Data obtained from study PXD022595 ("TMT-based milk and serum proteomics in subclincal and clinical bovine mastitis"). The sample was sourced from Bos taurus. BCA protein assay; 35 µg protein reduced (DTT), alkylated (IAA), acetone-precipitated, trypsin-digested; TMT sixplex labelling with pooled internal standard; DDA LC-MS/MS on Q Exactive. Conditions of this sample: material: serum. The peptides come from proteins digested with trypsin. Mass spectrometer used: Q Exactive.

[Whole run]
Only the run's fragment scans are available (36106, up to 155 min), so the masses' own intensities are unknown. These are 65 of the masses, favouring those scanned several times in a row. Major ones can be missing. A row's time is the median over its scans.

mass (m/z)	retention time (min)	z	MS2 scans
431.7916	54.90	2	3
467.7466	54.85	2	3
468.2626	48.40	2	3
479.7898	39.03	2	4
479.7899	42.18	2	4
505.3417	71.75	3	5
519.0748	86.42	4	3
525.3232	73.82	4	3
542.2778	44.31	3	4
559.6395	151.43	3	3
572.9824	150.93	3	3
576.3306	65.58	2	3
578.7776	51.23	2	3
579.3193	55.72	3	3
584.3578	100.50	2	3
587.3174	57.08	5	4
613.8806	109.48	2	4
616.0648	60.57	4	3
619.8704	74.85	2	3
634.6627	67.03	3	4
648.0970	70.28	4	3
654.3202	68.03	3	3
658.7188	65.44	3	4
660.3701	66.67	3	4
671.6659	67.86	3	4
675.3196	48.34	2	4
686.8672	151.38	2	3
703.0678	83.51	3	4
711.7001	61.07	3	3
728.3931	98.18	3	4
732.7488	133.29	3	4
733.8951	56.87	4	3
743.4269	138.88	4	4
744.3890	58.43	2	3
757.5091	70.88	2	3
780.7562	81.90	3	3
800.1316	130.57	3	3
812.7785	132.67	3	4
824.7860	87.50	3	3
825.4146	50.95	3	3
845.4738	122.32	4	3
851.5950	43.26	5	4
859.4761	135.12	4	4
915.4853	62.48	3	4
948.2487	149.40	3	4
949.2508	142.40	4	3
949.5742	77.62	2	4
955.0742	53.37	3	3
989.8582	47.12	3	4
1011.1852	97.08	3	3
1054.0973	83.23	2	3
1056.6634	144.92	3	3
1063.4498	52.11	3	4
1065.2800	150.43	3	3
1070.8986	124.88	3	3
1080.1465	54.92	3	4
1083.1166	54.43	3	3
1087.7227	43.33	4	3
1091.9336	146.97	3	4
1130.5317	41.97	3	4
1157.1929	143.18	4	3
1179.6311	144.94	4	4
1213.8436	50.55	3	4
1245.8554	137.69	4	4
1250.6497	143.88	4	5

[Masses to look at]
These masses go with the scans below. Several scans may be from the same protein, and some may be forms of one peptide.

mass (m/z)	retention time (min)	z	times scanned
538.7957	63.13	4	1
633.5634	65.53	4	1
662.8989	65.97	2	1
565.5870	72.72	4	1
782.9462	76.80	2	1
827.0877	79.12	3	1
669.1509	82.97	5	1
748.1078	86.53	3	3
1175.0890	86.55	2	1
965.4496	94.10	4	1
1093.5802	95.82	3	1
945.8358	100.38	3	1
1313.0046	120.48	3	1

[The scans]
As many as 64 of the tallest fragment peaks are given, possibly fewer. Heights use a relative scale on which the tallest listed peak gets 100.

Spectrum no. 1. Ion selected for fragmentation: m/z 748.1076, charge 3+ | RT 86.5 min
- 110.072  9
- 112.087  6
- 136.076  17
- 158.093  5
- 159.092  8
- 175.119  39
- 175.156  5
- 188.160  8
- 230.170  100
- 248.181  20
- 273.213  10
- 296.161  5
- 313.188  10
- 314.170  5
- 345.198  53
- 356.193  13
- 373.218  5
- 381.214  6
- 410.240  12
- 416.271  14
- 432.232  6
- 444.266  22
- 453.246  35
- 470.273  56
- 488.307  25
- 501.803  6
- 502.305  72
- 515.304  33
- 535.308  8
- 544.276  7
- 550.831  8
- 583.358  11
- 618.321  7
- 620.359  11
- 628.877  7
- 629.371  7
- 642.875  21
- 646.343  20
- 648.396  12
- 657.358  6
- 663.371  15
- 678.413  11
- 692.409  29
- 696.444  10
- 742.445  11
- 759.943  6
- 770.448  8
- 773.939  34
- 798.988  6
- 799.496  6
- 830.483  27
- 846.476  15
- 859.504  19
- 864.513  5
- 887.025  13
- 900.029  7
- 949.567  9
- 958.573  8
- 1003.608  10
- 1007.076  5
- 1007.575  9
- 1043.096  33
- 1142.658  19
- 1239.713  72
Suggested sequence: [+229.1629]-DVAMK[+229.1629]PPSVYLLPPTR - 99%
Protein: Ig mu chain C region (A0A3Q1M032)
Ions assigned: 112.09 [imm R-NH3], 136.08 [imm Y], 158.09 [y1-NH3], 175.12 [y1], 230.17 [whole tag], 296.16 [internal PPT], 345.20 [b1], 356.19 [y3-NH3], 373.22 [y3], 381.21 [internal PPSV], 416.27 [a2], 444.27 [b2], 453.25 [y4-NH3], 470.27 [y4], 502.31 [b5(2+)], 515.30 [b3], 544.28 [internal PPSVY], 550.83 [b6(2+)], 583.36 [y5], 620.36 [y11(2+)], 642.88 [b8(2+)], 646.34 [b4], 657.36 [internal PPSVYL], 692.41 [b9(2+)], 696.44 [y6], 773.94 [b10(2+)], 798.99 [y12(2+)], 799.50 [y12(2+) iso1], 830.48 [b11(2+)], 859.50 [y7], 864.51 [y13(2+)], 887.03 [b12(2+)], 900.03 [y14(2+)], 949.57 [y15(2+)], 958.57 [y8], 1003.61 [b5], 1142.66 [y10], 1239.71 [y11]

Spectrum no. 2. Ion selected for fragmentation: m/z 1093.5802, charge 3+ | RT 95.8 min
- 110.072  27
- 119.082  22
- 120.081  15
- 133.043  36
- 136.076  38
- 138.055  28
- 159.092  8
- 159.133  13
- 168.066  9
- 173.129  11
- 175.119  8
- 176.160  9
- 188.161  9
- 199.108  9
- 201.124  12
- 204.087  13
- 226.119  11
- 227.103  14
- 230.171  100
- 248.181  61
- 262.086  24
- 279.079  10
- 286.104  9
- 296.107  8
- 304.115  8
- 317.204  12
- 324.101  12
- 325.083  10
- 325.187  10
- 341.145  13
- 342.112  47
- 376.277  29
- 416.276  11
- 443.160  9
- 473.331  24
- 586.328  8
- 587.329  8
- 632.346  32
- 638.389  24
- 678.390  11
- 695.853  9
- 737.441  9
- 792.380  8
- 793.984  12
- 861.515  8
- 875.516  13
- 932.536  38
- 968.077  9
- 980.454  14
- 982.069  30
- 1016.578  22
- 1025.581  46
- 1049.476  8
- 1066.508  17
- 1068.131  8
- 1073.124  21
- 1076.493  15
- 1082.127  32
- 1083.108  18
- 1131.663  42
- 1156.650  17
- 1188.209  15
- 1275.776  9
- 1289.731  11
Suggested sequence: TVDK[+229.1629]STGK[+229.1629]PTLYNVSLVLSDTASTC[+57.0215]Y - 99%
Protein: Ig mu chain C region (A0A3Q1M032)
Ions assigned: 133.04 [imm C(cam)], 136.08 [imm Y], 173.13 [a2], 201.12 [b2], 230.17 [whole tag], 286.10 [internal SDT-H2O], 304.12 [internal SDT], 324.10 [y2-H2O], 342.11 [y2], 443.16 [y3], 638.39 [b8(2+)], 737.44 [b10(2+)], 793.98 [b11(2+)], 875.52 [b12(2+)], 932.54 [b13(2+)], 982.07 [b14(2+)], 1016.58 [b15-H2O(2+)], 1025.58 [b15(2+)], 1073.12 [b16-H2O(2+)], 1082.13 [b16(2+)], 1131.66 [b17(2+)], 1188.21 [b18(2+)], 1275.78 [b8]

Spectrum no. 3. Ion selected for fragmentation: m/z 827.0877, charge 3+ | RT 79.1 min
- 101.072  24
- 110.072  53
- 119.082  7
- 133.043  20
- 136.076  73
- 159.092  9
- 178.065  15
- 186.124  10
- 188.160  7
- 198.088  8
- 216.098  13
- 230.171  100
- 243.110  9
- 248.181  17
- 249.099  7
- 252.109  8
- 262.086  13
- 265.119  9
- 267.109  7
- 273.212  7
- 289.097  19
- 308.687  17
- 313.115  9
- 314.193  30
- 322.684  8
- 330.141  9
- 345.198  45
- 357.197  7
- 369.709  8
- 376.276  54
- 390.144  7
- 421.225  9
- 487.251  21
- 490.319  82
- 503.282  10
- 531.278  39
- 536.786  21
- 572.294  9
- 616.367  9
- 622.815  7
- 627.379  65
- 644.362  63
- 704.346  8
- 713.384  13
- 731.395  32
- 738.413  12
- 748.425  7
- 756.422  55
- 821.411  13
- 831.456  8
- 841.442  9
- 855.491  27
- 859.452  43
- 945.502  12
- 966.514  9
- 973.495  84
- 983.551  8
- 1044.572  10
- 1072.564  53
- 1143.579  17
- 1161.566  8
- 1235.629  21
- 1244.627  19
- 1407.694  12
Suggested sequence: [+229.1629]-DWLSQNVYTC[+57.0215]QVEHNK[+229.1629] - 99%
Protein: Ig mu chain C region (A0A3Q1M032)
Ions assigned: 101.07 [imm Q], 110.07 [imm H], 133.04 [imm C(cam)], 136.08 [imm Y], 159.09 [imm W], 198.09 [internal SQ-H2O], 216.10 [internal SQ], 230.17 [whole tag], 243.11 [internal QN], 249.10 [internal EH-H2O], 252.11 [internal HN], 262.09 [internal TC[+57.0215]], 265.12 [internal YT], 267.11 [internal EH], 289.10 [internal C[+57.0215]Q], 314.19 [y3(2+)], 330.14 [internal SQN], 345.20 [b1], 369.71 [y4-H2O(2+)], 376.28 [y1], 390.14 [internal TC[+57.0215]Q], 490.32 [y2], 503.28 [a2], 531.28 [b2], 572.29 [y7(2+)], 616.37 [a3], 622.82 [y8(2+)], 627.38 [y3], 644.36 [b3], 704.35 [y9(2+)], 713.38 [b4-H2O], 731.40 [b4], 738.41 [y4-H2O], 756.42 [y4], 821.41 [p-NH3(3+)], 831.46 [a5], 841.44 [b5-H2O], 855.49 [y5], 859.45 [b5], 945.50 [a6], 966.51 [y6-NH3], 973.50 [b6], 983.55 [y6], 1044.57 [a7], 1072.56 [b7], 1143.58 [y7], 1235.63 [b8], 1244.63 [y8], 1407.69 [y9]

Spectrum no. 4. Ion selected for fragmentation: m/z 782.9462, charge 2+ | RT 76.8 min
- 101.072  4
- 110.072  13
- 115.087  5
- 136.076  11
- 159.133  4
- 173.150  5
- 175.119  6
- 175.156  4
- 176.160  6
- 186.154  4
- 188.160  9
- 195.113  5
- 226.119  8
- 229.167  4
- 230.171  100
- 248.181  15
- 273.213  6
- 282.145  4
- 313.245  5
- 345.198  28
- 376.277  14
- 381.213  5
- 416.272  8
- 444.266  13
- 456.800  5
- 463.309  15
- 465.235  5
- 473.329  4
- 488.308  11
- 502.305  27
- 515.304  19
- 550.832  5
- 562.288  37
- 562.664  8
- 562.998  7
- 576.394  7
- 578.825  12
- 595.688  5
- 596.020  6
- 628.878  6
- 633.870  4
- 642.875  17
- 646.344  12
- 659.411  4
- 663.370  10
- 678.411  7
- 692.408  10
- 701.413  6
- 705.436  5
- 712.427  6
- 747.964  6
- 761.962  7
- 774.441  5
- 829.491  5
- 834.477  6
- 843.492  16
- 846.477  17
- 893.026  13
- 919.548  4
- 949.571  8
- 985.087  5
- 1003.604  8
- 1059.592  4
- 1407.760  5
Compared with scan 1, this peptide measures about 677.42 Da lighter. Recurring here: scan 1's b2, b3, b4, b5, b5(2+), b6(2+), b8(2+) and b9(2+). Moved by the same mass: scan 1's y10 to 465.24 (y4 here), y11 to 562.29 (y5 here).
Suggested sequence: [+229.1629]-DVAMK[+229.1629]PPSVY - 99%
Protein: Ig mu chain C region (A0A3Q1M032)
Ions assigned: 136.08 [imm Y], 230.17 [whole tag], 282.15 [internal PPS], 345.20 [b1], 381.21 [internal PPSV], 416.27 [a2], 444.27 [b2], 465.24 [y4], 502.31 [b5(2+)], 515.30 [b3], 550.83 [b6(2+)], 562.29 [y5], 633.87 [b8-H2O(2+)], 642.88 [b8(2+)], 646.34 [b4], 659.41 [internal VAMK[+229.1629]], 692.41 [b9(2+)], 919.55 [y6], 1003.60 [b5]

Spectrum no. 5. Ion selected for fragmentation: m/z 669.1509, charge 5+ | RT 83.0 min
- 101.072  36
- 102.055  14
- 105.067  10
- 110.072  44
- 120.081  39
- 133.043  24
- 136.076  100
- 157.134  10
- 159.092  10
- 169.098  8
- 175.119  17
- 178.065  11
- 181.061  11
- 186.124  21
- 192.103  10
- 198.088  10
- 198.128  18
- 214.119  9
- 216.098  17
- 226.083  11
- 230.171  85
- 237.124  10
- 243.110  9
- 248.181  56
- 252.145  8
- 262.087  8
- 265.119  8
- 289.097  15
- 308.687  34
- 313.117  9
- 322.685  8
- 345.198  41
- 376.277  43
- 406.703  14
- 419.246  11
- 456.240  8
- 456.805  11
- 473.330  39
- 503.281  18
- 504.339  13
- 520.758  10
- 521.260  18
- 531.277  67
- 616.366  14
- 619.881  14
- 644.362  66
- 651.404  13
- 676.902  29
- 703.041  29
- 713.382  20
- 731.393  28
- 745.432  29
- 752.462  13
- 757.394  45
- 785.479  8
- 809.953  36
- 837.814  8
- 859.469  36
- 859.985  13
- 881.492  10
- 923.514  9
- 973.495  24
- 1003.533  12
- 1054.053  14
Relative to scan 3, this peptide measures about 862.48 Da heavier. The peaks in common include that scan's b1, b2, b3, b4, b6 and y1. Moved by the same mass, divided by the ion's charge: scan 3's y3(2+) to 745.43 (y8(2+) here), y7(2+) to 1003.53 (y12(2+) here), y8(2+) to 1054.05 (y13(2+) here).
Suggested sequence: [+229.1629]-DWLSQNVYTC[+57.0215]QVEHNK[+229.1629]ETFQK[+229.1629] - 99%
Protein: Ig mu chain C region (A0A3Q1M032)
Ions assigned: 101.07 [imm Q], 102.06 [imm E], 110.07 [imm H], 120.08 [imm F], 133.04 [imm C(cam)], 136.08 [imm Y], 159.09 [imm W], 186.12 [internal NV-CO], 198.09 [internal SQ-H2O], 214.12 [internal NV], 216.10 [internal SQ], 230.17 [whole tag], 237.12 [internal YT-CO], 243.11 [internal QN], 262.09 [internal TC[+57.0215]], 265.12 [internal YT], 289.10 [internal C[+57.0215]Q], 345.20 [b1], 376.28 [y1], 503.28 [a2], 504.34 [y2], 531.28 [b2], 616.37 [a3], 619.88 [y6(2+)], 644.36 [b3], 651.40 [y3], 676.90 [y7(2+)], 703.04 [y13(3+)], 713.38 [b4-H2O], 731.39 [b4], 745.43 [y8(2+)], 757.39 [y14(3+)], 809.95 [y9(2+)], 881.49 [y5], 923.51 [y11(2+)], 973.50 [b6], 1003.53 [y12(2+)], 1054.05 [y13(2+)]

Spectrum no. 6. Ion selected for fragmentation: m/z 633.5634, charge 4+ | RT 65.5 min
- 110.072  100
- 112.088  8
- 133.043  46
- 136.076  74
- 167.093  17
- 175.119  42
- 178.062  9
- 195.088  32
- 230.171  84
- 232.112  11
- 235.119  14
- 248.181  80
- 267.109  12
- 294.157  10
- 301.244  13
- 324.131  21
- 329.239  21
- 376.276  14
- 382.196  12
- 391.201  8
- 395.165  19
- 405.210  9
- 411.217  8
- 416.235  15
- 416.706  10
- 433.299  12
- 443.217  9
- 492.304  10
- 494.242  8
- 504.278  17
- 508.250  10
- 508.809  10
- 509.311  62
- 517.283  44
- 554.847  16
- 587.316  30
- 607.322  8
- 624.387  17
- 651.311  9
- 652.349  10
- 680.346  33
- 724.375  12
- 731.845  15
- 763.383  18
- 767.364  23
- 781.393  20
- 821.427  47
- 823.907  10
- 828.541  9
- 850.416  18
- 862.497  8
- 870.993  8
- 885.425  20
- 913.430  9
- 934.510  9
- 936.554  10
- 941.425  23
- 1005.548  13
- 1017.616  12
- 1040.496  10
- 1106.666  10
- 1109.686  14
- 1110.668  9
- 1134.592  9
Suggested sequence: [+229.1629]-GETYTC[+57.0215]VVGHEALPHM[+15.9949]VTER - 99%
Protein: Ig mu chain C region (A0A3Q1M032)
Ions assigned: 110.07 [imm H], 112.09 [imm R-NH3], 133.04 [imm C(cam)], 136.08 [imm Y], 175.12 [y1], 230.17 [whole tag], 294.16 [internal VGH], 324.13 [internal GHE], 395.17 [internal GHEA], 405.21 [y3], 411.22 [y7-CH4SO(2+)], 416.24 [b2], 443.22 [y7(2+)], 504.28 [y4], 517.28 [b3], 587.32 [y5-CH4SO], 651.31 [y5], 652.35 [a4], 680.35 [b4], 724.38 [y6-CH4SO], 731.85 [b11(2+)], 763.38 [b5-H2O], 767.36 [b12(2+)], 781.39 [b5], 821.43 [y7-CH4SO], 823.91 [b13(2+)], 885.43 [y7], 913.43 [a6], 934.51 [y8-CH4SO], 941.43 [b6], 1005.55 [y9-CH4SO], 1040.50 [b7], 1134.59 [y10-CH4SO]

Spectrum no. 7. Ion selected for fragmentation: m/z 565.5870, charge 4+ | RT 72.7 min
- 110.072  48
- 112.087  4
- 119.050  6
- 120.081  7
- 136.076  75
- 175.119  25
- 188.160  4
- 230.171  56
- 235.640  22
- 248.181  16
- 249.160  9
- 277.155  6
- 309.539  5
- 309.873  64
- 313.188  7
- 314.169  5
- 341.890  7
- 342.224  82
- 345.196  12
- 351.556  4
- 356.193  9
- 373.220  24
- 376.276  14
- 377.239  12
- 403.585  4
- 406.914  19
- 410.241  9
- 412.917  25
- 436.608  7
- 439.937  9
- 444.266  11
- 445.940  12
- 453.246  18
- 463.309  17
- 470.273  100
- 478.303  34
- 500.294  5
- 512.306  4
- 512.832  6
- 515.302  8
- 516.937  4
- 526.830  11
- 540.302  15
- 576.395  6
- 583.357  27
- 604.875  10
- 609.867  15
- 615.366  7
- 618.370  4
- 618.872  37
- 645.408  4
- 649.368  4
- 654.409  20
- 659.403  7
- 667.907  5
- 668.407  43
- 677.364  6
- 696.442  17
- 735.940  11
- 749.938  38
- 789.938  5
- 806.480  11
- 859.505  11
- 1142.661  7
Suggested sequence: [+229.1629]-DVAM[+15.9949]K[+229.1629]PPSVYLLPPTR at M+1 - 85%
Protein: Ig mu chain C region (A0A3Q1M032)
Ions assigned: 112.09 [imm R-NH3], 136.08 [imm Y], 175.12 [y1], 230.17 [whole tag], 235.64 [y4(2+)], 345.20 [b1], 356.19 [y3-NH3], 373.22 [y3], 444.27 [b2], 453.25 [y4-NH3], 470.27 [y4], 515.30 [b3], 583.36 [y5], 696.44 [y6], 859.51 [y7], 1142.66 [y10]

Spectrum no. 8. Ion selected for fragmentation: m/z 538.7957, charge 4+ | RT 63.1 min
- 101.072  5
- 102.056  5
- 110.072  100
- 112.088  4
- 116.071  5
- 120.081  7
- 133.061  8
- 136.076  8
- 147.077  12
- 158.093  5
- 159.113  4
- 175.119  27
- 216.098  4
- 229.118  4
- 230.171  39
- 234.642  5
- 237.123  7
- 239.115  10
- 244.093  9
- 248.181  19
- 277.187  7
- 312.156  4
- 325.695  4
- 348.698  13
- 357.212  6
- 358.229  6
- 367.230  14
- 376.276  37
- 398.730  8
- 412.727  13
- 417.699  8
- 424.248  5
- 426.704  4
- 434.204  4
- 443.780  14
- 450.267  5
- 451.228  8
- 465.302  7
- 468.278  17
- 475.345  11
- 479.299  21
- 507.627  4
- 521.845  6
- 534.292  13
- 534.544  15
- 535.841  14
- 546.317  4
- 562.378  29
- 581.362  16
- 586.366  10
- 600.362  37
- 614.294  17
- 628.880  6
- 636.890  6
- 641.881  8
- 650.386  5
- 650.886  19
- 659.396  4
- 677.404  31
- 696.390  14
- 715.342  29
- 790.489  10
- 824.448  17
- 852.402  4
Suggested sequence: [+229.1629]-QNGK[+229.1629]ALETHTYFER - 99%
Protein: Ig mu chain C region (A0A3Q1M032)
Ions assigned: 101.07 [imm Q], 102.06 [imm E], 110.07 [imm H], 112.09 [imm R-NH3], 120.08 [imm F], 136.08 [imm Y], 158.09 [y1-NH3], 175.12 [y1], 230.17 [whole tag], 239.12 [internal TH], 358.23 [b1], 417.70 [y6-H2O(2+)], 426.70 [y6(2+)], 434.20 [y3-NH3], 443.78 [b4(2+)], 451.23 [y3], 479.30 [b5(2+)], 534.29 [p-H2O(4+)], 534.54 [p-NH3(4+)], 535.84 [b6(2+)], 600.36 [b7(2+)], 614.29 [y4], 641.88 [b8-H2O(2+)], 650.89 [b8(2+)], 715.34 [y5], 852.40 [y6]

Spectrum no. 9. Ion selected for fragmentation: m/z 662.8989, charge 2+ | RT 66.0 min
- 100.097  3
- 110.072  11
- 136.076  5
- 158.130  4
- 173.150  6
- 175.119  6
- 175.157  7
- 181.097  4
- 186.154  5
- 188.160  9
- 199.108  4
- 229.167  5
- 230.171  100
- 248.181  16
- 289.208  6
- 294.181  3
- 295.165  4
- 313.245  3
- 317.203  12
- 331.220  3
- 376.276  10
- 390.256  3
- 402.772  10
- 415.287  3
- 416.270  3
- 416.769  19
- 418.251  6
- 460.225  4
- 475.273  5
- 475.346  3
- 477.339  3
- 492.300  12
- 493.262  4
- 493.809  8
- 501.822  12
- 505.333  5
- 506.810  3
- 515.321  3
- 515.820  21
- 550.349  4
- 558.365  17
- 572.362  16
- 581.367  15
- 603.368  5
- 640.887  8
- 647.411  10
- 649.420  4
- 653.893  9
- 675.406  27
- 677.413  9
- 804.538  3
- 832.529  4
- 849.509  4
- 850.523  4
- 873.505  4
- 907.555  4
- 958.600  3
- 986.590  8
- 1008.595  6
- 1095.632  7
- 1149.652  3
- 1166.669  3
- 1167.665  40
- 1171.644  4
Suggested sequence: [+229.1629]-STGK[+229.1629]PTLY - 98%
Protein: Ig mu chain C region (A0A3Q1M032)
Ions assigned: 136.08 [imm Y], 230.17 [whole tag], 289.21 [a1], 295.17 [y2], 317.20 [b1], 390.26 [a2], 416.77 [b4(2+)], 418.25 [b2], 475.27 [b3], 493.26 [y4], 506.81 [b6-H2O(2+)], 515.82 [b6(2+)], 572.36 [b7(2+)], 653.89 [p-H2O(2+)], 804.54 [a4], 832.53 [b4], 850.52 [y5], 907.56 [y6], 1008.60 [y7]

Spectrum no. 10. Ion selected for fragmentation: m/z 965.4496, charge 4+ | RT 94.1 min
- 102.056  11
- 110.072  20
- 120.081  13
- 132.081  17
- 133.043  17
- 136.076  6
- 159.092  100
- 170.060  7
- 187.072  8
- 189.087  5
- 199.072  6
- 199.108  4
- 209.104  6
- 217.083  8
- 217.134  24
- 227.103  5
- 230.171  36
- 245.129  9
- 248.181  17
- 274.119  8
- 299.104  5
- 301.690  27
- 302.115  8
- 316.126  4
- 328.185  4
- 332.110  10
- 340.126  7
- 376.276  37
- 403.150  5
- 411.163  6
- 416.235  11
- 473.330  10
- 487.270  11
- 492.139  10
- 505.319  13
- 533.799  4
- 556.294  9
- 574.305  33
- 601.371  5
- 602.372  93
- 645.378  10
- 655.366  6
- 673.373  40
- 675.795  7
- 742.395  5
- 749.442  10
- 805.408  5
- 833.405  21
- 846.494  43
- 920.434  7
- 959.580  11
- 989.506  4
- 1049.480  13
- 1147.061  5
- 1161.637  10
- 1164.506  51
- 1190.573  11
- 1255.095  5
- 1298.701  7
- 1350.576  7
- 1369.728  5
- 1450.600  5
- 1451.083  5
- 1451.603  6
Suggested sequence: [+229.1629]-GEASVC[+57.0215]SEDWESGEEFTC[+57.0215]TVAHSDLPFPEK[+229.1629] - 99%
Protein: Ig mu chain C region (A0A3Q1M032)
Ions assigned: 102.06 [imm E], 110.07 [imm H], 120.08 [imm F], 133.04 [imm C(cam)], 159.09 [imm W], 187.07 [internal GE], 189.09 [internal SE-CO], 199.07 [internal SE-H2O], 199.11 [internal PE-CO], 209.10 [internal AH], 217.08 [internal SE], 217.13 [internal PF-CO], 227.10 [internal PE], 230.17 [whole tag], 245.13 [internal PF], 274.12 [internal DW-CO], 301.69 [y3(2+)], 302.12 [internal DW], 332.11 [internal SED], 340.13 [internal HSD], 376.28 [y1], 403.15 [internal ESGE], 411.16 [internal AHSD], 416.24 [b2], 487.27 [b3], 492.14 [internal C[+57.0215]SED], 505.32 [y2], 556.29 [b4-H2O], 574.31 [b4], 602.37 [y3], 645.38 [a5], 655.37 [b5-H2O], 673.37 [b5], 749.44 [y4], 805.41 [a6], 833.41 [b6], 846.49 [y5], 920.43 [b7], 959.58 [y6], 989.51 [y15(2+)], 1049.48 [b8], 1147.06 [y18(2+)], 1161.64 [y8], 1164.51 [b9], 1190.57 [y19(2+)], 1255.10 [y20(2+)], 1298.70 [y9], 1350.58 [b10], 1369.73 [y10], 1450.60 [b24(2+)]

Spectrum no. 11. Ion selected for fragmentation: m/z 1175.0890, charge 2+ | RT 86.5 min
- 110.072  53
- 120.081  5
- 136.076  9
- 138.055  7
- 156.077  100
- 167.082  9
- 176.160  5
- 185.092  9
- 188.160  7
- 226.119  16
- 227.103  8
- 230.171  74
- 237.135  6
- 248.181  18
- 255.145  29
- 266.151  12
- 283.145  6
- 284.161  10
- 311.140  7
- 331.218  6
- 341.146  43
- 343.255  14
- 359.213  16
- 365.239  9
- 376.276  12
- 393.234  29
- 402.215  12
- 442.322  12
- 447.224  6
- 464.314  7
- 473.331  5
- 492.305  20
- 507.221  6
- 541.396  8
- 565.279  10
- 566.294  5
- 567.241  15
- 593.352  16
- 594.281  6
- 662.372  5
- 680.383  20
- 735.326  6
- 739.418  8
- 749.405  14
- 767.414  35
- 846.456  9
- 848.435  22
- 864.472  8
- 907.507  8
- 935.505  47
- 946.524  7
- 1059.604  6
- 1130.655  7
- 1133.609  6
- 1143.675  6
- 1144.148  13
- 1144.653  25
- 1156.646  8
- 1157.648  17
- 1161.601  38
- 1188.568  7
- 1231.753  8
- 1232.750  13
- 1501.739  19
Suggested sequence: [+229.1629]-YVTSSPAPEPQDPSVYFVH - 99%
Protein: Ig mu chain C region (A0A3Q1M032)
Ions assigned: 110.07 [imm H], 120.08 [imm F], 136.08 [imm Y], 156.08 [y1], 167.08 [internal SP-H2O], 185.09 [internal SP], 226.12 [internal PQ], 227.10 [internal PE], 230.17 [whole tag], 237.14 [y2-H2O], 255.15 [y2], 266.15 [internal PAP], 283.15 [internal YF-CO], 284.16 [internal PSV], 311.14 [internal YF], 341.15 [internal PQD], 365.24 [a1], 393.23 [b1], 402.22 [y3], 447.22 [internal PSVY], 492.31 [b2], 565.28 [y4], 567.24 [internal PEPQD], 593.35 [b3], 662.37 [b4-H2O], 680.38 [b4], 739.42 [a5], 749.41 [b5-H2O], 767.41 [b5], 846.46 [b6-H2O], 848.44 [y7], 864.47 [b6], 907.51 [a7], 935.51 [b7], 1133.61 [a9], 1161.60 [b9], 1188.57 [y10], 1501.74 [b12]

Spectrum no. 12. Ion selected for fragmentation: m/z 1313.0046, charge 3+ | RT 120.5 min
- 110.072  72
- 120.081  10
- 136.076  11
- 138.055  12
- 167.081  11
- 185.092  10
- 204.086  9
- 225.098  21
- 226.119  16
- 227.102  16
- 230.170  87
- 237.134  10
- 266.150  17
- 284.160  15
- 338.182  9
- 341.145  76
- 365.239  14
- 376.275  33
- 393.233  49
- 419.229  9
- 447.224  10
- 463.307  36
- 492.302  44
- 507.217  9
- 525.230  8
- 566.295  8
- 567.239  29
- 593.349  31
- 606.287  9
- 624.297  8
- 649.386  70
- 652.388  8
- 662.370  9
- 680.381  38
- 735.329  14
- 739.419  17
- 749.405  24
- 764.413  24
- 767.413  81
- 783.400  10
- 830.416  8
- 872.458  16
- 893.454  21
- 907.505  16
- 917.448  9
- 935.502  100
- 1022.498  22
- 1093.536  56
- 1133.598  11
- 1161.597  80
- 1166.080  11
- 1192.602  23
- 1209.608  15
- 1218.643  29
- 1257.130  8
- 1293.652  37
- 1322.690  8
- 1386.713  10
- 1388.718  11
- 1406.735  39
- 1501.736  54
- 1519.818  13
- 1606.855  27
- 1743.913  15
Compared with scan 11, this peptide measures about 1587.83 Da heavier. Recurring here: that scan's b1, b2, b3, b4, b5, b7, b9 and b12. Shifted by that mass: scan 11's y1 to 1743.91 (y13 here).
Suggested sequence: [+229.1629]-YVTSSPAPEPQDPSVYFVHSILTVAEEDWSK[+229.1629] - 99%
Protein: Ig mu chain C region (A0A3Q1M032)
Ions assigned: 110.07 [imm H], 120.08 [imm F], 136.08 [imm Y], 167.08 [internal SP-H2O], 185.09 [internal SP], 225.10 [internal HS], 226.12 [internal PQ], 227.10 [internal PE], 230.17 [whole tag], 237.13 [internal VH], 266.15 [internal PAP], 284.16 [internal PSV], 338.18 [internal HSI], 341.15 [internal PQD], 365.24 [a1], 376.28 [y1], 393.23 [b1], 447.22 [internal PSVY], 463.31 [y2], 492.30 [b2], 525.23 [internal PQDPS], 567.24 [internal PEPQD], 593.35 [b3], 624.30 [internal PQDPSV], 649.39 [y3], 652.39 [a4], 662.37 [b4-H2O], 680.38 [b4], 739.42 [a5], 749.41 [b5-H2O], 764.41 [y4], 767.41 [b5], 872.46 [y13(2+)], 893.45 [y5], 907.51 [a7], 935.50 [b7], 1022.50 [y6], 1093.54 [y7], 1133.60 [a9], 1161.60 [b9], 1166.08 [b19(2+)], 1192.60 [y8], 1218.64 [y19(2+)], 1257.13 [b21-H2O(2+)], 1293.65 [y9], 1386.71 [b11], 1406.74 [y10], 1501.74 [b12], 1519.82 [y11], 1606.86 [y12], 1743.91 [y13]

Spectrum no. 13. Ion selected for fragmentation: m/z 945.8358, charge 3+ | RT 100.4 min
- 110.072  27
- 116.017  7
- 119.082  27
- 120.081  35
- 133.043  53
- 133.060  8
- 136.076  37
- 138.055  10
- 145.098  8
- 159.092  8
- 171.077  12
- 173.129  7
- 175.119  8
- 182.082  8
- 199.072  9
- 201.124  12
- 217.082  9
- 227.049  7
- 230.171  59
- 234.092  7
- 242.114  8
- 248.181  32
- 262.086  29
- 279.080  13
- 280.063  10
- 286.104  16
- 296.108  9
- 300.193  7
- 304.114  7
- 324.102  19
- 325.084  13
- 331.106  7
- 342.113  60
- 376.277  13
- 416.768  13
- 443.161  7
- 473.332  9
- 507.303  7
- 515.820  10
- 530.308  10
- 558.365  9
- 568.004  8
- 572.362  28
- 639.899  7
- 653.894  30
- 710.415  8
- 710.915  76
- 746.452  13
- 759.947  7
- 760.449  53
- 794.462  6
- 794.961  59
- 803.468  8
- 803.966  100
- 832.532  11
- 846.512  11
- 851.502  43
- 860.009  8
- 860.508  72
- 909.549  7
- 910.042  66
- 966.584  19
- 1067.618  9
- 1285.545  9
Compared with scan 2, this peptide measures about 443.23 Da lighter. Shared peaks include that scan's y2 and y3. Moved by the same mass, divided by the ion's charge: scan 2's b8 to 832.53 (b4 here), b8(2+) to 416.77 (b4(2+) here), b10(2+) to 515.82 (b6(2+) here), b11(2+) to 572.36 (b7(2+) here), b12(2+) to 653.89 (b8(2+) here).
Suggested sequence: [+229.1629]-STGK[+229.1629]PTLYNVSLVLSDTASTC[+57.0215]Y - 99%
Protein: Ig mu chain C region (A0A3Q1M032)
Ions assigned: 133.04 [imm C(cam)], 136.08 [imm Y], 173.13 [internal SL-CO], 182.08 [y1], 199.07 [internal DT-H2O], 201.12 [internal SL], 217.08 [internal DT], 230.17 [whole tag], 234.09 [internal TC[+57.0215]-CO], 262.09 [internal TC[+57.0215]], 286.10 [internal SDT-H2O], 300.19 [internal VSL], 304.11 [internal SDT], 324.10 [y2-H2O], 342.11 [y2], 416.77 [b4(2+)], 443.16 [y3], 507.30 [b6-NH3(2+)], 515.82 [b6(2+)], 572.36 [b7(2+)], 653.89 [b8(2+)], 710.92 [b9(2+)], 760.45 [b10(2+)], 794.96 [b11-H2O(2+)], 803.97 [b11(2+)], 832.53 [b4], 851.50 [b12-H2O(2+)], 860.51 [b12(2+)], 910.04 [b13(2+)], 966.58 [b14(2+)], 1067.62 [b16(2+)]

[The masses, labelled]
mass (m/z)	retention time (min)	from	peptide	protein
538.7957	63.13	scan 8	[+229.1629]-QNGK[+229.1629]ALETHTYFER	Ig mu chain C region (A0A3Q1M032)
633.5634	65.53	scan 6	[+229.1629]-GETYTC[+57.0215]VVGHEALPHM[+15.9949]VTER	Ig mu chain C region (A0A3Q1M032)
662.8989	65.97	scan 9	[+229.1629]-STGK[+229.1629]PTLY	Ig mu chain C region (A0A3Q1M032)
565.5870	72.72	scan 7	[+229.1629]-DVAM[+15.9949]K[+229.1629]PPSVYLLPPTR at M+1	Ig mu chain C region (A0A3Q1M032)
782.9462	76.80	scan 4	[+229.1629]-DVAMK[+229.1629]PPSVY	Ig mu chain C region (A0A3Q1M032)
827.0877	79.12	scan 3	[+229.1629]-DWLSQNVYTC[+57.0215]QVEHNK[+229.1629]	Ig mu chain C region (A0A3Q1M032)
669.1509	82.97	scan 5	[+229.1629]-DWLSQNVYTC[+57.0215]QVEHNK[+229.1629]ETFQK[+229.1629]	Ig mu chain C region (A0A3Q1M032)
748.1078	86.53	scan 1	[+229.1629]-DVAMK[+229.1629]PPSVYLLPPTR	Ig mu chain C region (A0A3Q1M032)
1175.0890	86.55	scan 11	[+229.1629]-YVTSSPAPEPQDPSVYFVH	Ig mu chain C region (A0A3Q1M032)
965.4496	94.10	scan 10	[+229.1629]-GEASVC[+57.0215]SEDWESGEEFTC[+57.0215]TVAHSDLPFPEK[+229.1629]	Ig mu chain C region (A0A3Q1M032)
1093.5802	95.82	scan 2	TVDK[+229.1629]STGK[+229.1629]PTLYNVSLVLSDTASTC[+57.0215]Y	Ig mu chain C region (A0A3Q1M032)
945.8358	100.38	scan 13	[+229.1629]-STGK[+229.1629]PTLYNVSLVLSDTASTC[+57.0215]Y	Ig mu chain C region (A0A3Q1M032)
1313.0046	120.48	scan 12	[+229.1629]-YVTSSPAPEPQDPSVYFVHSILTVAEEDWSK[+229.1629]	Ig mu chain C region (A0A3Q1M032)

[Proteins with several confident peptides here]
- Scans 1, 2, 3, 4, 5, 6, 7, 8, 9, 10, 11, 12 and 13: 12 peptides of Ig mu chain C region (A0A3Q1M032). These scans cover residues 239-259, 313-326, 336-365, 373-388 and 427-503 of its 503 residues.